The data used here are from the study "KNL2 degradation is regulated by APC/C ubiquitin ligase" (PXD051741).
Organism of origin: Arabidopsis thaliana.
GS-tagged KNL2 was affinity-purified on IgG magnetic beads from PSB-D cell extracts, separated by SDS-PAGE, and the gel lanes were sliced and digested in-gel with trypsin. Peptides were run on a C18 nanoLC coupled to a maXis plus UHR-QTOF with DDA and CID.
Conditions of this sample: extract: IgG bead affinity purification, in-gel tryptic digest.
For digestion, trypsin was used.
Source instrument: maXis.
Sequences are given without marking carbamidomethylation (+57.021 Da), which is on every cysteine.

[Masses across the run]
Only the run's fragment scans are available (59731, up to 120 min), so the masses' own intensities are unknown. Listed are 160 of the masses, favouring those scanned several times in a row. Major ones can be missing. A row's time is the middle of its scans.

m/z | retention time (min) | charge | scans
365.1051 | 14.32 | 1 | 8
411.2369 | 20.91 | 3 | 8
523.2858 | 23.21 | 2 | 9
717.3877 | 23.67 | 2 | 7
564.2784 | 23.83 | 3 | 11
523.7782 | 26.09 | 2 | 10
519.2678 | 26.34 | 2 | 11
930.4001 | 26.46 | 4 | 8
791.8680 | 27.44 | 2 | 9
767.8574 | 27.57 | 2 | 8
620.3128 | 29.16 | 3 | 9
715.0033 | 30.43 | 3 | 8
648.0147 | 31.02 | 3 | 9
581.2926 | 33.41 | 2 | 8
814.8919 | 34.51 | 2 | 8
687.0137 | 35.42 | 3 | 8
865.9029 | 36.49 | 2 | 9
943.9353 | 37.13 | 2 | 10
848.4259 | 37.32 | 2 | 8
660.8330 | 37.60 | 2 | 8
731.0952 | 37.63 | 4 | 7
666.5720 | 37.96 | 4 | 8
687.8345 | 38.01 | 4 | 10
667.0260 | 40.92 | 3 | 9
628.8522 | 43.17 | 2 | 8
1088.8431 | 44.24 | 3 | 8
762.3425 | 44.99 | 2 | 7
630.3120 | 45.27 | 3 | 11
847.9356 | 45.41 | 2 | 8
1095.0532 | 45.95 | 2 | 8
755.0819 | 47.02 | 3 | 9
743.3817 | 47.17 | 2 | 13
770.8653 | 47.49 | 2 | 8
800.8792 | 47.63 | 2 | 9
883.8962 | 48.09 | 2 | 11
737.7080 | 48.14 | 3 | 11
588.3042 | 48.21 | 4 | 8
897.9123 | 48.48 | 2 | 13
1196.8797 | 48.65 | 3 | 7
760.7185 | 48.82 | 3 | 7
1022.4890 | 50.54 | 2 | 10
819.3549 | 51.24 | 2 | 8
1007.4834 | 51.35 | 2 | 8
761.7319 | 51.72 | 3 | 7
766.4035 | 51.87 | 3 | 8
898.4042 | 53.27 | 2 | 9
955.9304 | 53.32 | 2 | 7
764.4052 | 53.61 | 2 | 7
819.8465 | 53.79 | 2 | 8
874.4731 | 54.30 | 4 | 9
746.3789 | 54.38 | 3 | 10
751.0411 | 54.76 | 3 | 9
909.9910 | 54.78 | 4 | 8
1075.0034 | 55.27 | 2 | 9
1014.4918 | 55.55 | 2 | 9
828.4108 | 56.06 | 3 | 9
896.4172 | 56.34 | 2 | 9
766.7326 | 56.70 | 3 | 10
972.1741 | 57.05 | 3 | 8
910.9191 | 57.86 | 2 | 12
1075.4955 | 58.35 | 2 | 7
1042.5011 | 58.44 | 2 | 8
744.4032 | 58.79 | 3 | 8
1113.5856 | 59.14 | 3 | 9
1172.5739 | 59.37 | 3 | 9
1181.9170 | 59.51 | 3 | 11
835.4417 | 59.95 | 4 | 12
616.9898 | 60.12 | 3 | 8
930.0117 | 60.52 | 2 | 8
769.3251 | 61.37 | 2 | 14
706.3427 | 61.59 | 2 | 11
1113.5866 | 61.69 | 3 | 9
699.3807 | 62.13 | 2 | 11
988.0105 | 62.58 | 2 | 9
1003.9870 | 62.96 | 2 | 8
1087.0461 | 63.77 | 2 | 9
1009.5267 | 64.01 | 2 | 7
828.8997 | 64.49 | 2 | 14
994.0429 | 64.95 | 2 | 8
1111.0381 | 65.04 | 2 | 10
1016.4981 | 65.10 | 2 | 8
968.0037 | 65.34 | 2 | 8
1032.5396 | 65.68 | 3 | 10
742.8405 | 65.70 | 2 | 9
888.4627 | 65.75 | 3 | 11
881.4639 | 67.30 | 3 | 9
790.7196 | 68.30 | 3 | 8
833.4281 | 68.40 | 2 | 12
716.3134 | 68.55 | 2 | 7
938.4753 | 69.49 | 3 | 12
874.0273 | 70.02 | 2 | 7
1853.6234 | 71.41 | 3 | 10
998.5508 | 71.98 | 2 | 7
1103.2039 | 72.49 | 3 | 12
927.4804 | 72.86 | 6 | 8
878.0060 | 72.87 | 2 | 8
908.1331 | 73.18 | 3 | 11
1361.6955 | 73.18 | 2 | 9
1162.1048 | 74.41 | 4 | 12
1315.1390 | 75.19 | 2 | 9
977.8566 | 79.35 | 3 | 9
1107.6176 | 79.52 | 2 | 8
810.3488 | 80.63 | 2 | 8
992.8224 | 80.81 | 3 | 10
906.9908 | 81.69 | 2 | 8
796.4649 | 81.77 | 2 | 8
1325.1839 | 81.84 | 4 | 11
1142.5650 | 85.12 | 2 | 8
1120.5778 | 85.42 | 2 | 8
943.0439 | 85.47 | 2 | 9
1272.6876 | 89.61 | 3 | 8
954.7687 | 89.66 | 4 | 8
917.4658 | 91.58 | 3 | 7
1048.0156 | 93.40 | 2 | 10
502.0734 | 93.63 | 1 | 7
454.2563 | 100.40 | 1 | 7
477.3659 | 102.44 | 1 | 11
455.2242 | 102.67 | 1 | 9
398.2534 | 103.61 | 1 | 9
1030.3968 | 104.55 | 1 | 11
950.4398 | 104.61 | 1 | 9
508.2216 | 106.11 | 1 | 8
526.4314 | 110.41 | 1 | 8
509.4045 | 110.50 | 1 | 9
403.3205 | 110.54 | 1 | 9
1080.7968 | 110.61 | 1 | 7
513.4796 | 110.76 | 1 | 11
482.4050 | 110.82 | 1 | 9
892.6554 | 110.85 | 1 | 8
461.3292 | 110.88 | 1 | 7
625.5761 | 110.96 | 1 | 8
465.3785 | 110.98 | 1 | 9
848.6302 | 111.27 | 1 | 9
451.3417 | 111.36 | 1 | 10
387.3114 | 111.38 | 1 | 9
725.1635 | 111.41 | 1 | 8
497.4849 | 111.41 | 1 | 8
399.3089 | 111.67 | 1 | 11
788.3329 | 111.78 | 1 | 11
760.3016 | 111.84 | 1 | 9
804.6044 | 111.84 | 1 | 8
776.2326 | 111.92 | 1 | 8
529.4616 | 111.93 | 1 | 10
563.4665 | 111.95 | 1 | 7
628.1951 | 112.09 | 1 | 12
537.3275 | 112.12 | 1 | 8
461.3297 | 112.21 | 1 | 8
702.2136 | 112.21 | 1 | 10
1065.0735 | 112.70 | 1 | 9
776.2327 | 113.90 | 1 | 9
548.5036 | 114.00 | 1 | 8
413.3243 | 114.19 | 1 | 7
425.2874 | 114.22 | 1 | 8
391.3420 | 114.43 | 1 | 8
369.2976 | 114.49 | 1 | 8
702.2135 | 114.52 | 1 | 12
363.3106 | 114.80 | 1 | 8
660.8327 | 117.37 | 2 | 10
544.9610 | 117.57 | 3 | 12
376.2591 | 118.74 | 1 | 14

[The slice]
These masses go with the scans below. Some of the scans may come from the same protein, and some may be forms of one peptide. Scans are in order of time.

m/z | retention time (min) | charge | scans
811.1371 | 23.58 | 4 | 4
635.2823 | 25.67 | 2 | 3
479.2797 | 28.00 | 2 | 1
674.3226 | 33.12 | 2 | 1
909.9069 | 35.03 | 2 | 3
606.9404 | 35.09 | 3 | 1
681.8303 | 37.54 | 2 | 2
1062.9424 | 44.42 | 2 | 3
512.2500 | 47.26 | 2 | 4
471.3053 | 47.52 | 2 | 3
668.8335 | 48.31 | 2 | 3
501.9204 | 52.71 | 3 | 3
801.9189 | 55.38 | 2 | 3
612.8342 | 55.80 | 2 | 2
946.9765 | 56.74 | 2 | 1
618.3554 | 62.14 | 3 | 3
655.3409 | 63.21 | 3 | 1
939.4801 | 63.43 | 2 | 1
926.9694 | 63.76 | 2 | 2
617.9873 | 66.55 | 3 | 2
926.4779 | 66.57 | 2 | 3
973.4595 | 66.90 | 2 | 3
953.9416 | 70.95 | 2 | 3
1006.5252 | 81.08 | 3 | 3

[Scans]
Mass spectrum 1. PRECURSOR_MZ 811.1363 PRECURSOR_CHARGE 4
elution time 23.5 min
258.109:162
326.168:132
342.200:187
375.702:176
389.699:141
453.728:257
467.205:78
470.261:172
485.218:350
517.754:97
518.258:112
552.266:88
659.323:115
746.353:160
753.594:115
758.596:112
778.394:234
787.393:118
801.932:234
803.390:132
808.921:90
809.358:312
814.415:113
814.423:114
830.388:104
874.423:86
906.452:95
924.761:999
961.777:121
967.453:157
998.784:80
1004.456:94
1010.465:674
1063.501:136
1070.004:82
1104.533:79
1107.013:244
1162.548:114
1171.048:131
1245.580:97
Matched peaks:
552.27	y10++
830.39	y22+++
924.76	y25+++ +PGE
967.45	y26+++ +Q
1010.47	y27+++ +E
342.20	b3 +LVE
470.26	b4 +Q
1070.00	b19++
Assignment: LVEQPGEPAKEDEDEESKKPASDEISEQK
Assignment confidence: 60%
Not ruled out: none found
Protein: Polynucleotide 3'-phosphatase ZDP (ZDP, Q84JE8), if the peptide is right

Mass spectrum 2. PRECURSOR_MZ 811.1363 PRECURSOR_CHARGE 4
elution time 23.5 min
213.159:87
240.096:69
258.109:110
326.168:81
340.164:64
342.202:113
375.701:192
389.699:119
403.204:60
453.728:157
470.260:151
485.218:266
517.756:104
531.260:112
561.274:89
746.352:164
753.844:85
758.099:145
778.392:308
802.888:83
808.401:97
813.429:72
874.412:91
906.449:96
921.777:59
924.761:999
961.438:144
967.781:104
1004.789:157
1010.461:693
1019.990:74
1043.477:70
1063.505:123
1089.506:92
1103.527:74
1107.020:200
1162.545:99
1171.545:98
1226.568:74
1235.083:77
Matched peaks:
1103.53	y10
924.76	y25+++
1010.46	y27+++ +EQ
758.10	y27++++
1043.48	y28+++ +V
213.16	b2 +LV
342.20	b3 +E
470.26	b4 +Q
Assignment: LVEQPGEPAKEDEDEESKKPASDEISEQK
Assignment confidence: 60%
Not ruled out: none found
Protein: Polynucleotide 3'-phosphatase ZDP (ZDP, Q84JE8), if the peptide is right

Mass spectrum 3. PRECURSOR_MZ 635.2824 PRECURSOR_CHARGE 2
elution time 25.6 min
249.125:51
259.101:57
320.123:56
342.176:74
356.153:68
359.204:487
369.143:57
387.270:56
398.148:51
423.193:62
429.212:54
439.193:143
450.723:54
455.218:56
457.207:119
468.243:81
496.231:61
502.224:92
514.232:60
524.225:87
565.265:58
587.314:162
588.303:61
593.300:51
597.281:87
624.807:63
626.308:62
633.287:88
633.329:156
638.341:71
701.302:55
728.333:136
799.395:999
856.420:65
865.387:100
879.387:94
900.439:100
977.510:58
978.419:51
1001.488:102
Matched peaks:
468.24	y4
597.28	y5 +E
728.33	y6 +M
865.39	y7 +H
356.15	y6-NH3++
524.23	b4-H2O
249.13	a2
Assignment: EFQHMESSFK
Assignment confidence: 90%
Not ruled out: none found
Protein: Anaphase-promoting complex subunit 4 (APC4, O65418)

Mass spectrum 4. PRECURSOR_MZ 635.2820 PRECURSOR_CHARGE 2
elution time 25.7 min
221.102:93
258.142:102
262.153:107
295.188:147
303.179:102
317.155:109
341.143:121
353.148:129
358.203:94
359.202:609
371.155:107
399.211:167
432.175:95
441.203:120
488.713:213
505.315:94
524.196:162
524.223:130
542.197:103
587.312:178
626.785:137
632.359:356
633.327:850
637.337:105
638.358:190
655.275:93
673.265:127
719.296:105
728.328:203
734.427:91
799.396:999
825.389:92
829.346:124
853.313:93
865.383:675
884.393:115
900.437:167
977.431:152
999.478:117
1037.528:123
Matched peaks:
728.33	y6
865.38	y7 +H
673.27	b5
488.71	y8-NH3++
524.22	b4-H2O
655.28	b5-H2O
Assignment: EFQHMESSFK
Assignment confidence: 90%
Not ruled out: none found
Protein: Anaphase-promoting complex subunit 4 (APC4, O65418)

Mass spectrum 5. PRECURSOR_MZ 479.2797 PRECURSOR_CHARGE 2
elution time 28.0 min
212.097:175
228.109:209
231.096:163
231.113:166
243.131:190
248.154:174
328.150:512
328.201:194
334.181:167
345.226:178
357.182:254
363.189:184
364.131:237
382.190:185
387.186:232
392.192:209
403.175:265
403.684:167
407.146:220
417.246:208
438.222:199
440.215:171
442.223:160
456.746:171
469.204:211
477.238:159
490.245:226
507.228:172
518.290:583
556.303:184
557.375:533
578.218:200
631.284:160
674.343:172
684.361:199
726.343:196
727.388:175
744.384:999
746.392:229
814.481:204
Matched peaks: no assignments
Assignment: unidentified

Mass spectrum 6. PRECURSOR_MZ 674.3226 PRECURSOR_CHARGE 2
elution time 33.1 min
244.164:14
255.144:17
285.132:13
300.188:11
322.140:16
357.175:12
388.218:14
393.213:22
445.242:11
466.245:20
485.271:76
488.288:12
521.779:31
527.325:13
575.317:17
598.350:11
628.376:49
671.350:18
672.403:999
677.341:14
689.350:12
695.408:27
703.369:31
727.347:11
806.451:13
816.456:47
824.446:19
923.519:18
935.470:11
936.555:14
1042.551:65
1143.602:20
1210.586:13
Matched peaks:
1210.59	y11
285.13	b2 +HF
727.35	b7
Assignment: HFNSGIAIDMDK
Assignment confidence: 90%
Not ruled out: none found
Protein: Polynucleotide 3'-phosphatase ZDP (ZDP, Q84JE8)

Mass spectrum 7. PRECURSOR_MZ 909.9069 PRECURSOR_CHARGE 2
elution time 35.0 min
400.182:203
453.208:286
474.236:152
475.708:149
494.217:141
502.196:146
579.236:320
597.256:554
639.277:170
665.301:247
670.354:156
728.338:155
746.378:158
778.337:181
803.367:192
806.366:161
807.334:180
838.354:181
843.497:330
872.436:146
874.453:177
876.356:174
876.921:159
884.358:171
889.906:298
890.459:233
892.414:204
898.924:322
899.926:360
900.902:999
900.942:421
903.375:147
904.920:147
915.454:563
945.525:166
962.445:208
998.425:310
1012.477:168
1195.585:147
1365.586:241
Matched peaks:
453.21	b4
639.28	b6 +GE
998.43	b9 +MVE
803.37	y7-H2O
900.90	precursor-H2O++
Assignment: HSEVGEMVEEDESLTK
Assignment confidence: 60%
Not ruled out: none found
Protein: Polynucleotide 3'-phosphatase ZDP (ZDP, Q84JE8), if the peptide is right

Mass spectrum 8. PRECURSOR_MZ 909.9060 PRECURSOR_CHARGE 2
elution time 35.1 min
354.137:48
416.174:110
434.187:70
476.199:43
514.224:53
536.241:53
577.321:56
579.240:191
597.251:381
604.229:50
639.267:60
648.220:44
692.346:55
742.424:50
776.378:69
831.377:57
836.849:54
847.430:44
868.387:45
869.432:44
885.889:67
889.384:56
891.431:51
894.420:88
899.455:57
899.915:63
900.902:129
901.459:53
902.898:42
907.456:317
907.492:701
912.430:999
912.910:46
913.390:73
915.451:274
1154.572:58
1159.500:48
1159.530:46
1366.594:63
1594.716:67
Matched peaks:
577.32	y5
692.35	y6 +D
1366.59	y12
1594.72	y14 +EV
354.14	b3 +HSE
639.27	b6 +VGE
836.85	b15++
900.90	precursor-H2O++
Assignment: HSEVGEMVEEDESLTK
Assignment confidence: 90%
Not ruled out: none found
Protein: Polynucleotide 3'-phosphatase ZDP (ZDP, Q84JE8)

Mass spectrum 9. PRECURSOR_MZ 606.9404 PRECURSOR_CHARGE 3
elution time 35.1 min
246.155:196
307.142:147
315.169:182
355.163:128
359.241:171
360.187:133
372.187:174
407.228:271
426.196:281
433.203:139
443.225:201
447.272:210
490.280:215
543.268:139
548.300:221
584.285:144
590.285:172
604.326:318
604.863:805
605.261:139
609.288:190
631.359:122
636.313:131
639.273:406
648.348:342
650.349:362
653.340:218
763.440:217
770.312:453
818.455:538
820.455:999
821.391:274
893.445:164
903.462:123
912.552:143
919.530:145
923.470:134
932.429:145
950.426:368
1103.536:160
Matched peaks:
821.39	y7
950.43	y8 +E
639.27	b6
770.31	b7 +M
932.43	y8-H2O
426.20	b8-H2O++
Assignment: HSEVGEMVEEDESLTK
Assignment confidence: 90%
Not ruled out: none found
Protein: Polynucleotide 3'-phosphatase ZDP (ZDP, Q84JE8)

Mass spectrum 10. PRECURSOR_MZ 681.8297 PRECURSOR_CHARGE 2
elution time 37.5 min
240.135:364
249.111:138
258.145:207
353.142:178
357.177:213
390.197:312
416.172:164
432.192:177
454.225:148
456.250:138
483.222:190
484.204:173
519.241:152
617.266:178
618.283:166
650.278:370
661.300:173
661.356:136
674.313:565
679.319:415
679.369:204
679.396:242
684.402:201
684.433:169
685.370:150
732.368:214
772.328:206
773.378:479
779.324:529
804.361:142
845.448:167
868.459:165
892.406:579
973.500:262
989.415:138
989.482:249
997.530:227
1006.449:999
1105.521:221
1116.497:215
Matched peaks:
390.20	y3 +NEK
519.24	y4 +E
650.28	y5 +M
779.32	y6 +E
892.41	y7 +L
1006.45	y8 +N
1105.52	y9 +V
258.15	b3 +GSI
989.42	y8-NH3
240.14	b3-H2O
454.23	b5-NH3
357.18	int(NLE)
Assignment: GSIVNLEMENEK
Assignment confidence: 99%
Not ruled out: none found
Protein: Anaphase-promoting complex subunit 4 (APC4, O65418)

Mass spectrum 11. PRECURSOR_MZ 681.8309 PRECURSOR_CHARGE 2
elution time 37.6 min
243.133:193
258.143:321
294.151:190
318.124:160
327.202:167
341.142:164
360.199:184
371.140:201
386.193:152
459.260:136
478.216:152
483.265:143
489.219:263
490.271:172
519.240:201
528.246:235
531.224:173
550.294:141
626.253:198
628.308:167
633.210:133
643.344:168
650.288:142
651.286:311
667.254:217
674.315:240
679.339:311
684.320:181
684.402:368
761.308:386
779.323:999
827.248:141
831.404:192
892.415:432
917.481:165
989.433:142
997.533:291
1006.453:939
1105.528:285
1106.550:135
The same precursor as scan 10 and at about the same time. Recurring here: that scan's b3, y4, y5, y6, y7, y8 and y9.
Matched peaks:
519.24	y4
650.29	y5 +M
779.32	y6 +E
892.42	y7 +L
1006.45	y8 +N
1105.53	y9 +V
258.14	b3 +GSI
761.31	y6-H2O
989.43	y8-NH3
327.20	int(IVN)
Assignment: GSIVNLEMENEK
Assignment confidence: 99%
Not ruled out: none found
Protein: Anaphase-promoting complex subunit 4 (APC4, O65418)

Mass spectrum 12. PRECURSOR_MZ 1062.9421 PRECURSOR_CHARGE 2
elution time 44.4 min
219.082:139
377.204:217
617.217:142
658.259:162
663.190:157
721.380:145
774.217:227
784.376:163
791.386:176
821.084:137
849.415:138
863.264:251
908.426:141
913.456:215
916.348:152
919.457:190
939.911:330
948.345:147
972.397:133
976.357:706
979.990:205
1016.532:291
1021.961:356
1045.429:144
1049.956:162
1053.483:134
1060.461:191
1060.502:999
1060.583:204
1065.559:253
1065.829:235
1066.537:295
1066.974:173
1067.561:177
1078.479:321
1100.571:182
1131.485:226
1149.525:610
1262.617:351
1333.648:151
Matched peaks:
377.20	y3 +ETK
849.42	y7
1078.48	y9 +DN
1149.53	y10 +A
1262.62	y11 +I
1333.65	y12 +A
939.91	y17++
663.19	b6
863.26	b8 +EA
976.36	b9 +I
1060.46	y9-H2O
774.22	b7-H2O
219.08	a2
Assignment: MDEGDDEAIADNELTEETK
Assignment confidence: 90%
Not ruled out: none found
Protein: Polynucleotide 3'-phosphatase ZDP (ZDP, Q84JE8)

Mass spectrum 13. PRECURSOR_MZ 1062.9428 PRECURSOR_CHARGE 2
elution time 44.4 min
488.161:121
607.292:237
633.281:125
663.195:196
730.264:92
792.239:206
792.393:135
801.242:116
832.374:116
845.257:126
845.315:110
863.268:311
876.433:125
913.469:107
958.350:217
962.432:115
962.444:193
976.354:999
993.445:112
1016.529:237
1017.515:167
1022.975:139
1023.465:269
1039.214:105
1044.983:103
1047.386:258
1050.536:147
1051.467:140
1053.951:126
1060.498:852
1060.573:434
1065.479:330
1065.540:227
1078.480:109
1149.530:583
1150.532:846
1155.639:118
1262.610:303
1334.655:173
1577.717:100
Same precursor as scan 12 and at about the same time. The peaks in common include scan 12's b6, b8, b9, y9, y10 and y11.
Matched peaks:
607.29	y5
1078.48	y9
1149.53	y10 +A
1262.61	y11 +I
1577.72	y14 +DEA
663.20	b6
792.24	b7 +E
863.27	b8 +A
976.35	b9 +I
1047.39	b10 +A
1060.50	y9-H2O
845.26	b8-H2O
958.35	b9-H2O
1053.95	precursor-H2O++
Assignment: MDEGDDEAIADNELTEETK
Assignment confidence: 90%
Not ruled out: none found
Protein: Polynucleotide 3'-phosphatase ZDP (ZDP, Q84JE8)

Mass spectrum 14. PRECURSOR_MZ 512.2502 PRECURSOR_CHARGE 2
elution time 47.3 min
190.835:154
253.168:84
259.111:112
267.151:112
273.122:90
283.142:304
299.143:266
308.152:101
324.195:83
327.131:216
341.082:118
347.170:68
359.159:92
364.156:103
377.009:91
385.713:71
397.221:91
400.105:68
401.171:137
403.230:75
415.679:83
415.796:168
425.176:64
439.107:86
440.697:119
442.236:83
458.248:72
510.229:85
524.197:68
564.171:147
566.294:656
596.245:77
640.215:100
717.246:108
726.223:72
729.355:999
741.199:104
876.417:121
Matched peaks:
403.23	y3 +LDR
566.29	y4 +Y
729.36	y5 +Y
876.42	y6 +F
273.12	y2-NH3
267.15	a2
Assignment: FFYYLDR
Assignment confidence: 98%
Not ruled out: none found
Protein: Cullin-1 (CUL1, Q94AH6)

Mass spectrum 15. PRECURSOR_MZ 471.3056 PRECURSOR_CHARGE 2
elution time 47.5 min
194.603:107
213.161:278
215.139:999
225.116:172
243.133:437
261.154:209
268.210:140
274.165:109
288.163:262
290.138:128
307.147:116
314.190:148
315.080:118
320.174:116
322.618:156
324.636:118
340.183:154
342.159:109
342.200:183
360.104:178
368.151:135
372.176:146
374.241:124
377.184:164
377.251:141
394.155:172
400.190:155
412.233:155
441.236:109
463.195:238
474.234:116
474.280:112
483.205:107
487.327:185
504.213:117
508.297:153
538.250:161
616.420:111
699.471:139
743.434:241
Matched peaks:
261.15	y2 +NK
374.24	y3 +L
487.33	y4 +L
699.47	y6 +VL
243.13	b2 +EL
342.20	b3 +V
215.14	a2
Assignment: ELVLLLNK
Assignment confidence: 75%
Not ruled out: none found
Protein: Anaphase-promoting complex subunit 4 (APC4, O65418), if the peptide is right

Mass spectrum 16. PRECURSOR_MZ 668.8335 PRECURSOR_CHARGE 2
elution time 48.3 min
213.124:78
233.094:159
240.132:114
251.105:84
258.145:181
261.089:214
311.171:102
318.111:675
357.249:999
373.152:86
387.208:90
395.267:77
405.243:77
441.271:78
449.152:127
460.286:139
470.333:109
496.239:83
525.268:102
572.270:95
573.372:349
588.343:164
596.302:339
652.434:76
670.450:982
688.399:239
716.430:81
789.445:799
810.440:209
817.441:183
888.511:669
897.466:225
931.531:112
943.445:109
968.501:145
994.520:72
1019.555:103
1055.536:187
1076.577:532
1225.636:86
Matched peaks:
460.29	y4
573.37	y5 +L
688.40	y6 +D
789.45	y7 +T
888.51	y8 +V
1019.56	y9 +M
1076.58	y10 +G
261.09	b2 +ME
318.11	b3 +G
449.15	b4 +M
233.09	a2
Assignment: MEGMVTDLTLAR
Assignment confidence: 85%
Not ruled out: MEGMVTDITLAR 15%
Leucine and isoleucine cannot be told apart here.
Protein: Cullin-1 (CUL1, Q94AH6)

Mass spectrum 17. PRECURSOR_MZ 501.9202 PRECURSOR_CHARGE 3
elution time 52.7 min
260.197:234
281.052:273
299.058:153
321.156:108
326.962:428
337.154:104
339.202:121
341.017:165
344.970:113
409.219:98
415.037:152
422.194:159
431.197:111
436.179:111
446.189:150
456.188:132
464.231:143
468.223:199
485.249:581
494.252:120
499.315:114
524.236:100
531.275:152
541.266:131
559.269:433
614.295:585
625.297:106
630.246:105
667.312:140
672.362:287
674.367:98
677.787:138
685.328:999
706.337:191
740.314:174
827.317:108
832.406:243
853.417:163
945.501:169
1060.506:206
Matched peaks:
485.25	y3 +FYR
614.30	y4 +E
685.33	y5 +A
832.41	y6 +F
945.50	y7 +L
1060.51	y8 +D
559.27	b5
672.36	b6 +L
321.16	y2-NH3
468.22	y3-NH3
667.31	y5-H2O
464.23	y7-H2O++
541.27	b5-H2O
531.28	a5
446.19	int(SDKD)
Assignment: ISDKDLFAEFYR
Assignment confidence: 99%
Not ruled out: none found
Protein: Cullin-1 (CUL1, Q94AH6) (or a close relative)

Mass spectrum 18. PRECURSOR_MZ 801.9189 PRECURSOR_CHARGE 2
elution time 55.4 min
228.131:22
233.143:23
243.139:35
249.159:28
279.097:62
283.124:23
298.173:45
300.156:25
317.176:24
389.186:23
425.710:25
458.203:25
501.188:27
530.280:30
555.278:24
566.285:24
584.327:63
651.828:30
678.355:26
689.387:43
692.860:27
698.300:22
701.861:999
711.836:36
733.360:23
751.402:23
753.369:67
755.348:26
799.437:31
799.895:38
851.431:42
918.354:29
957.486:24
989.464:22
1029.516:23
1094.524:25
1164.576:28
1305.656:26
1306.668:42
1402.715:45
Matched peaks:
753.37	y6
1305.66	y11
1402.72	y12 +P
701.86	y12++
298.17	b3 +SLP
751.40	b7
692.86	y12-H2O++
Assignment: SLPPLNEVGLTCFR
Assignment confidence: 90%
Not ruled out: none found
Protein: Cullin-1 (CUL1, Q94AH6)

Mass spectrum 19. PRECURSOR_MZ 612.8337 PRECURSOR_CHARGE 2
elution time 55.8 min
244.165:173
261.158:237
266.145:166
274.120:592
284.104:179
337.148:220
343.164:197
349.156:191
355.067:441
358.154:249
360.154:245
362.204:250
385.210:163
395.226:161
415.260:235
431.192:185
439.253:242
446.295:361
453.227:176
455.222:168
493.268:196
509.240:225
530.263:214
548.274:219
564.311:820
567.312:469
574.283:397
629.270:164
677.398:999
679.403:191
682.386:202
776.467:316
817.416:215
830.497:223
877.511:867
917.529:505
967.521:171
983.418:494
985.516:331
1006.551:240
Matched peaks:
564.31	y4
677.40	y5 +I
776.47	y6 +V
877.51	y7 +T
439.25	y7++
1006.55	y8 +E
548.27	b5
431.19	b4-H2O
530.26	b5-H2O
Assignment: AFETVIFLER
Assignment confidence: 99%
Not ruled out: none found
Protein: Polynucleotide 3'-phosphatase ZDP (ZDP, Q84JE8)

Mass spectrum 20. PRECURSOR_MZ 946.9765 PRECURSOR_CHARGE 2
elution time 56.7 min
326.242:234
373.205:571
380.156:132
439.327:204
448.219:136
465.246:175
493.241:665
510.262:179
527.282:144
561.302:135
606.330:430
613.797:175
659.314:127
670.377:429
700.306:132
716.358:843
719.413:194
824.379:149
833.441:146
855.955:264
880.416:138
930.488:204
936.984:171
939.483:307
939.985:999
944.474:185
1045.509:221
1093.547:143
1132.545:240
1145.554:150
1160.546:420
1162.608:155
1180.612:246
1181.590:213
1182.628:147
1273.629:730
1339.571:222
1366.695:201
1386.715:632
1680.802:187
Matched peaks:
373.21	y3 +PEK
670.38	y6 +PSI
833.44	y7 +Y
1093.55	y9 +LM(ox)
1180.61	y10 +S
1366.70	y11 +W
1680.80	y15
527.28	b6
Assignment: IVGADAWSLM(ox)YPSIPEK
Assignment confidence: 90%
Not ruled out: none found
Protein: Polynucleotide 3'-phosphatase ZDP (ZDP, Q84JE8)

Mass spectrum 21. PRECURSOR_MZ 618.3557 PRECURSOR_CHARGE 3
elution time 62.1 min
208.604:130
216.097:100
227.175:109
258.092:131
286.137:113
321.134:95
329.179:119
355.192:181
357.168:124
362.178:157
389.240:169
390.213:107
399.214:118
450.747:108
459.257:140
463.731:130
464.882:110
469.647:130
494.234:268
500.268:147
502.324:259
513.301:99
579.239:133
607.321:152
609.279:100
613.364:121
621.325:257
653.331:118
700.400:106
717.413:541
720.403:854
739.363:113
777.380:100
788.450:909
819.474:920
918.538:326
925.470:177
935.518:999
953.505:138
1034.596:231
Matched peaks:
389.24	y3 +LEK
502.32	y4 +L
717.41	y6 +SQ
788.45	y7 +A
935.52	y8 +F
1034.60	y9 +V
494.23	b4
607.32	b5 +L
720.40	b6 +L
819.47	b7 +V
918.54	b8 +V
613.36	y5-NH3
459.26	y8-H2O++
216.10	int(SQ)
227.18	int(LL)
329.18	int(SQL)
Assignment: VQHELLVVFASQLLEK
Assignment confidence: 99%
Not ruled out: none found
Protein: Cullin-1 (CUL1, Q94AH6)

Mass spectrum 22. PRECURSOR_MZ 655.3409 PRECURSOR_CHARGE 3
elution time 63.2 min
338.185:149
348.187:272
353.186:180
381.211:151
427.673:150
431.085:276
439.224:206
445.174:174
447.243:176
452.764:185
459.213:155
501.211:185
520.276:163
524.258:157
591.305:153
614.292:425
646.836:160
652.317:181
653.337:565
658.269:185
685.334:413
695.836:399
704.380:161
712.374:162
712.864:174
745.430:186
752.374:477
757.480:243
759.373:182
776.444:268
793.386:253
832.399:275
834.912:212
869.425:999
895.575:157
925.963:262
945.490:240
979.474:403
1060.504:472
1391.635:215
Compared with scan 17, this peptide measures about 460.26 Da heavier. Recurring here: scan 17's y4, y5, y6, y7 and y8.
Matched peaks:
338.19	y2 +YR
614.29	y4 +EF
685.33	y5 +A
832.40	y6 +F
945.49	y7 +L
1060.50	y8 +D
652.32	y10++ +DK
695.84	y11++ +S
752.37	y12++ +I
869.43	y14++ +AY
925.96	y15++ +L
452.76	b8++
Assignment: LLAYISDKDLFAEFYR
Assignment confidence: 99%
Not ruled out: none found
Protein: Cullin-1 (CUL1, Q94AH6)

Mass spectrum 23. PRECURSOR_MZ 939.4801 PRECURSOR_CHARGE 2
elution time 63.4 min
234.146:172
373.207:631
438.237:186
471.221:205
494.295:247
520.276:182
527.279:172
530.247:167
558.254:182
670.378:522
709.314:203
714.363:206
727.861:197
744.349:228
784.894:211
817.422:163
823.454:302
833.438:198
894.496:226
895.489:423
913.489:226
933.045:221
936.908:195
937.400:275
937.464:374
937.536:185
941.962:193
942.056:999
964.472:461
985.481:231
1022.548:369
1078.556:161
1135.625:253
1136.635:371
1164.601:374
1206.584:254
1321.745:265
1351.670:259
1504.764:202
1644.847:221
Matched peaks:
373.21	y3 +PEK
670.38	y6 +PSI
833.44	y7 +Y
964.47	y8 +M
1164.60	y10 +SL
527.28	b6
913.49	b9 +WSL
1504.76	b14
438.24	b5-H2O
Assignment: IVGADAWSLMYPSIPEK at M+1
Assignment confidence: 90%
Not ruled out: none found
Protein: Polynucleotide 3'-phosphatase ZDP (ZDP, Q84JE8)

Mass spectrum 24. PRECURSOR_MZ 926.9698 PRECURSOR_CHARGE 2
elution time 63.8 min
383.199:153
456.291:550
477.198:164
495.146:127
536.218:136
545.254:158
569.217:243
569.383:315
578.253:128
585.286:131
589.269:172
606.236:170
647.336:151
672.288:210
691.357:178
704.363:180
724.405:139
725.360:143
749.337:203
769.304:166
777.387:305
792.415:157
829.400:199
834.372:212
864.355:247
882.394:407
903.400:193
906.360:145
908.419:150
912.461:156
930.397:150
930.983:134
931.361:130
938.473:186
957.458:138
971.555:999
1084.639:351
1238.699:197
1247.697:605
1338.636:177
Matched peaks:
456.29	y4
569.38	y5 +L
971.56	y9
1084.64	y10 +I
1247.70	y11 +Y
477.20	b4
606.24	b5 +E
769.30	b6 +Y
882.39	b7 +I
Assignment: EAFEEYIN(deam)STVLPALR
Assignment confidence: 80%
Not ruled out: none found
Protein: Cullin-1 (CUL1, Q94AH6), if the peptide is right

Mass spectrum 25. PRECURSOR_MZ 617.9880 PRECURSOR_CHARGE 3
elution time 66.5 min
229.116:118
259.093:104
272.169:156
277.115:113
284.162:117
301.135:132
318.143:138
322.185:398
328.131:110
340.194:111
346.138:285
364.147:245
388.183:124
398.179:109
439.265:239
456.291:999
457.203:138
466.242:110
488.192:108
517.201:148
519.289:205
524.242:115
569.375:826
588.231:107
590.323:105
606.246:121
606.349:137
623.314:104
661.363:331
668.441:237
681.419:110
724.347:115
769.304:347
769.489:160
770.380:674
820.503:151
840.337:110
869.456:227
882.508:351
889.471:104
Matched peaks:
456.29	y4
569.38	y5 +L
668.44	y6 +V
769.49	y7 +T
606.25	b5
769.30	b6 +Y
439.27	y4-NH3
588.23	b5-H2O
Assignment: EAFEEYINSTVLPALR
Assignment confidence: 90%
Not ruled out: none found
Protein: Cullin-1 (CUL1, Q94AH6)

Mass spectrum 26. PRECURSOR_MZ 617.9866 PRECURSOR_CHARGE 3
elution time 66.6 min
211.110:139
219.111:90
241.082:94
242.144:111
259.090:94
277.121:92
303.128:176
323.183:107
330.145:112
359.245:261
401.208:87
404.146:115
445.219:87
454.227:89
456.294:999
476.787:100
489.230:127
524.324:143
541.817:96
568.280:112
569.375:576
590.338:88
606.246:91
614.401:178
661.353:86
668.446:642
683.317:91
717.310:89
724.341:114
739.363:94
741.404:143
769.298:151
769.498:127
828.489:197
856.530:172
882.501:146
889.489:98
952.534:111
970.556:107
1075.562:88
The same precursor as scan 25 and at about the same time. Shared peaks include scan 25's b5, b6, y4, y5, y6 and y7.
Matched peaks:
359.25	y3 +ALR
456.29	y4 +P
569.38	y5 +L
668.45	y6 +V
769.50	y7 +T
856.53	y8 +S
970.56	y9 +N
606.25	b5
769.30	b6 +Y
476.79	y9-H2O++
330.15	b3-H2O
219.11	int(AF)
277.12	int(FE)
303.13	int(NST)
Assignment: EAFEEYINSTVLPALR
Assignment confidence: 99%
Not ruled out: none found
Protein: Cullin-1 (CUL1, Q94AH6)

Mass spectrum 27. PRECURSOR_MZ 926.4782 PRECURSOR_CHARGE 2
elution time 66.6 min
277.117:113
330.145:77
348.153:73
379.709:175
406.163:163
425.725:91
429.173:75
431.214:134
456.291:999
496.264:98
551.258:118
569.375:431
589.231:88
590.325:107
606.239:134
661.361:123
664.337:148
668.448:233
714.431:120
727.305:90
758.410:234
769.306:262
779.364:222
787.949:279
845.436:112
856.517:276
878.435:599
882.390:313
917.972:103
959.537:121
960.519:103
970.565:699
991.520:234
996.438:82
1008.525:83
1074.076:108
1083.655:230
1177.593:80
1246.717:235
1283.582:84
The same neutral mass as scan 25, in a different charge state and at about the same time. Shared peaks include that scan's b5, b6, y4, y5 and y6.
Matched peaks:
456.29	y4
569.38	y5 +L
668.45	y6 +V
856.52	y8 +ST
970.57	y9 +N
1083.66	y10 +I
1246.72	y11 +Y
348.15	b3 +EAF
606.24	b5 +EE
769.31	b6 +Y
882.39	b7 +I
996.44	b8 +N
1283.58	b11 +STV
330.15	b3-H2O
917.97	precursor-NH3++
277.12	int(FE)
406.16	int(FEE)
Assignment: EAFEEYINSTVLPALR
Assignment confidence: 99%
Not ruled out: none found
Protein: Cullin-1 (CUL1, Q94AH6)

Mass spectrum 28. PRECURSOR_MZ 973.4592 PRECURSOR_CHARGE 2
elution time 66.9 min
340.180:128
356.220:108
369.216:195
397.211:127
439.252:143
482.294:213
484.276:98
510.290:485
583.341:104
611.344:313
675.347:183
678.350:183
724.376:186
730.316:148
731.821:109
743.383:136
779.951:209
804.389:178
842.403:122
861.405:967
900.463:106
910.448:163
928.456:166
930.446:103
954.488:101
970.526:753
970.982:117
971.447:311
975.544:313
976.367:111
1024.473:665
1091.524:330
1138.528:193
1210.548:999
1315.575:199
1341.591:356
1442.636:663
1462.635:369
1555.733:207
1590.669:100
Matched peaks:
678.35	y5
1315.58	y11
1462.64	y12 +F
731.82	y12++
356.22	b3 +ELL
484.28	b4 +Q
Assignment: ELLQFGGFSECDFLQR
Assignment confidence: 90%
Not ruled out: none found
Protein: Anaphase-promoting complex subunit 4 (APC4, O65418)

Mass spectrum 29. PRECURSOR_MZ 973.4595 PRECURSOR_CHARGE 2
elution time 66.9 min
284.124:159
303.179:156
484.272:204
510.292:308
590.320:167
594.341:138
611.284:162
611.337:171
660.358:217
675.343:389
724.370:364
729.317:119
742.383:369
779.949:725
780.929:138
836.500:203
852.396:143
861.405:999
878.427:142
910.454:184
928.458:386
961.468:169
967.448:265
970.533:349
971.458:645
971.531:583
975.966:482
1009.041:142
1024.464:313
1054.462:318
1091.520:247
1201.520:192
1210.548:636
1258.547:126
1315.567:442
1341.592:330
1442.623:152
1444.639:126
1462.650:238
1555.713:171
The same precursor as scan 28 and at about the same time. Shared peaks include that scan's b4, y11 and y12.
Matched peaks:
303.18	y2 +QR
967.45	y7
1054.46	y8 +S
1201.52	y9 +F
1258.55	y10 +G
1315.57	y11 +G
1462.65	y12 +F
852.40	y14++ +LQ
484.27	b4
660.36	y5-H2O
1444.64	y12-H2O
961.47	b9-H2O
1091.52	b10-NH3
Assignment: ELLQFGGFSECDFLQR
Assignment confidence: 99%
Not ruled out: none found
Protein: Anaphase-promoting complex subunit 4 (APC4, O65418)

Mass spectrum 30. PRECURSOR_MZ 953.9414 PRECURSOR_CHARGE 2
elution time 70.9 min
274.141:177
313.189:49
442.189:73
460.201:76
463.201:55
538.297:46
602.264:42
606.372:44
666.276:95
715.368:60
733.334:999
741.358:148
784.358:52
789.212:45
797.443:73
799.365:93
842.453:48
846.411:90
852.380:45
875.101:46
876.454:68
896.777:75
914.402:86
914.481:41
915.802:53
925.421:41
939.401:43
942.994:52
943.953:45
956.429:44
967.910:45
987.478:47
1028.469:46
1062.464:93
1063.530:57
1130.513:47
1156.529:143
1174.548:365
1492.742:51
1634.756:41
Matched peaks:
274.14	y3 +PGT
733.33	y8
846.41	y9 +I
1156.53	y11 +YF
914.40	b7
1174.55	b9 +FI
460.20	int(PSSTS)
666.28	int(PEEYF)
Assignment: FFTPEEYFIPSSTSPGT
Assignment confidence: 90%
Not ruled out: none found
Protein: Polynucleotide 3'-phosphatase ZDP (ZDP, Q84JE8)

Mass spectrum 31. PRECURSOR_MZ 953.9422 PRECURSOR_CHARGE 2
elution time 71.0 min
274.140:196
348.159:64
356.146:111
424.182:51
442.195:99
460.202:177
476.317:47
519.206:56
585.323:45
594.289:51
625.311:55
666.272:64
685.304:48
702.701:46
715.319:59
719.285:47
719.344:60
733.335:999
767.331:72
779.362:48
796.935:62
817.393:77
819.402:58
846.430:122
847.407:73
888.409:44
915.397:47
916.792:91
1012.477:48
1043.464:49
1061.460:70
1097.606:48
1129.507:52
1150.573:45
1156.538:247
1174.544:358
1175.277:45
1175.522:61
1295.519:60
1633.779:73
Same precursor as scan 30 and at about the same time. Shared peaks include scan 30's b9, y3 and y8.
Matched peaks:
274.14	y3 +PGT
733.34	y8
1061.46	b8
1174.54	b9 +I
715.32	y8-H2O
356.15	int(PEE)
460.20	int(PSSTS)
519.21	int(PEEY)
666.27	int(PEEYF)
779.36	int(PEEYFI)
Assignment: FFTPEEYFIPSSTSPGT
Assignment confidence: 90%
Not ruled out: none found
Protein: Polynucleotide 3'-phosphatase ZDP (ZDP, Q84JE8)

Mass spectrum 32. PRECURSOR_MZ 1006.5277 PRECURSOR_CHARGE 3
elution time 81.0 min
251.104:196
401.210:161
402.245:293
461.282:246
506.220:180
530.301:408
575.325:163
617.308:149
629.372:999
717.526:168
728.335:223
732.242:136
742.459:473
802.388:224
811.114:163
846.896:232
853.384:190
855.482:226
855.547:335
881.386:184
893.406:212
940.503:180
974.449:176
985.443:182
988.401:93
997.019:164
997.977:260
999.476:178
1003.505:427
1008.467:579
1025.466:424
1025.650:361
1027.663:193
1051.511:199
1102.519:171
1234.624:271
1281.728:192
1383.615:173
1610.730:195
Matched peaks:
402.25	y3 +VQR
530.30	y4 +Q
629.37	y5 +V
742.46	y6 +L
855.55	y7 +L
1025.65	y9 +GL
940.50	y17-H2O++
1102.52	b10-H2O
Assignment: YQGIGLDEMLLNEATENTGLLLVQVQR
Assignment confidence: 60%
Not ruled out: none found
Protein: Anaphase-promoting complex subunit 4 (APC4, O65418), if the peptide is right

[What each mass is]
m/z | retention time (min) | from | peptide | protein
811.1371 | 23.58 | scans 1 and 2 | LVEQPGEPAKEDEDEESKKPASDEISEQK (uncertain) | ZDP, if the peptide is right
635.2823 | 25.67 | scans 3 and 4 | EFQHMESSFK | APC4
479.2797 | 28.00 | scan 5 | unknown | -
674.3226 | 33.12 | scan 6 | HFNSGIAIDMDK | ZDP
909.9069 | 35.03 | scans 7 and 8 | HSEVGEMVEEDESLTK | ZDP
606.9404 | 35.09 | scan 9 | HSEVGEMVEEDESLTK | ZDP
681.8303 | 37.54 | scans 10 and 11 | GSIVNLEMENEK | APC4
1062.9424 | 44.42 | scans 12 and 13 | MDEGDDEAIADNELTEETK | ZDP
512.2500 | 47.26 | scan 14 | FFYYLDR | CUL1
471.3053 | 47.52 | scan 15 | ELVLLLNK (uncertain) | APC4, if the peptide is right
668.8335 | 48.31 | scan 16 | MEGMVTDLTLAR | CUL1
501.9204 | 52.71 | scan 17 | ISDKDLFAEFYR | CUL1 (or a close relative)
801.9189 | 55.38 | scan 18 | SLPPLNEVGLTCFR | CUL1
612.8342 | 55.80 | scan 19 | AFETVIFLER | ZDP
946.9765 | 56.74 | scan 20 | IVGADAWSLM(ox)YPSIPEK | ZDP
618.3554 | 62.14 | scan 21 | VQHELLVVFASQLLEK | CUL1
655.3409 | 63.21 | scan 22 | LLAYISDKDLFAEFYR | CUL1
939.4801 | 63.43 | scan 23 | IVGADAWSLMYPSIPEK at M+1 | ZDP
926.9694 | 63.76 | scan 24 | EAFEEYIN(deam)STVLPALR (uncertain) | CUL1, if the peptide is right
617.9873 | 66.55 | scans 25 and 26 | EAFEEYINSTVLPALR | CUL1
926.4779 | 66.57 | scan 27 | EAFEEYINSTVLPALR | CUL1
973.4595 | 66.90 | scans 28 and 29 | ELLQFGGFSECDFLQR | APC4
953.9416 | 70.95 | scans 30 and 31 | FFTPEEYFIPSSTSPGT | ZDP
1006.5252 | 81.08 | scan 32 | YQGIGLDEMLLNEATENTGLLLVQVQR (uncertain) | APC4, if the peptide is right

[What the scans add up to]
- Scans 3, 4, 10, 11, 28 and 29: 3 peptides of Anaphase-promoting complex subunit 4 (APC4, O65418). These scans cover residues 521-536, 541-550 and 719-730 of its 777 residues. Scans 15 and 32 may belong here too.
- Scans 6, 8, 9, 12, 13, 19, 20, 23, 30 and 31: 6 peptides of Polynucleotide 3'-phosphatase ZDP (ZDP, Q84JE8). These scans cover residues 259-277, 440-455, 503-512, 538-554, 638-649 and 678-694 of its 694 residues. Scans 1, 2 and 7 may belong here too.
- Scans 14, 16, 17, 18, 21, 22, 25, 26 and 27: 7 peptides of Cullin-1 (CUL1, Q94AH6). These scans cover residues 68-83, 111-117, 124-137, 251-266, 419-434 and 471-482 of its 738 residues. 1 of the peptides could also come from a close relative. Scan 24 may belong here too.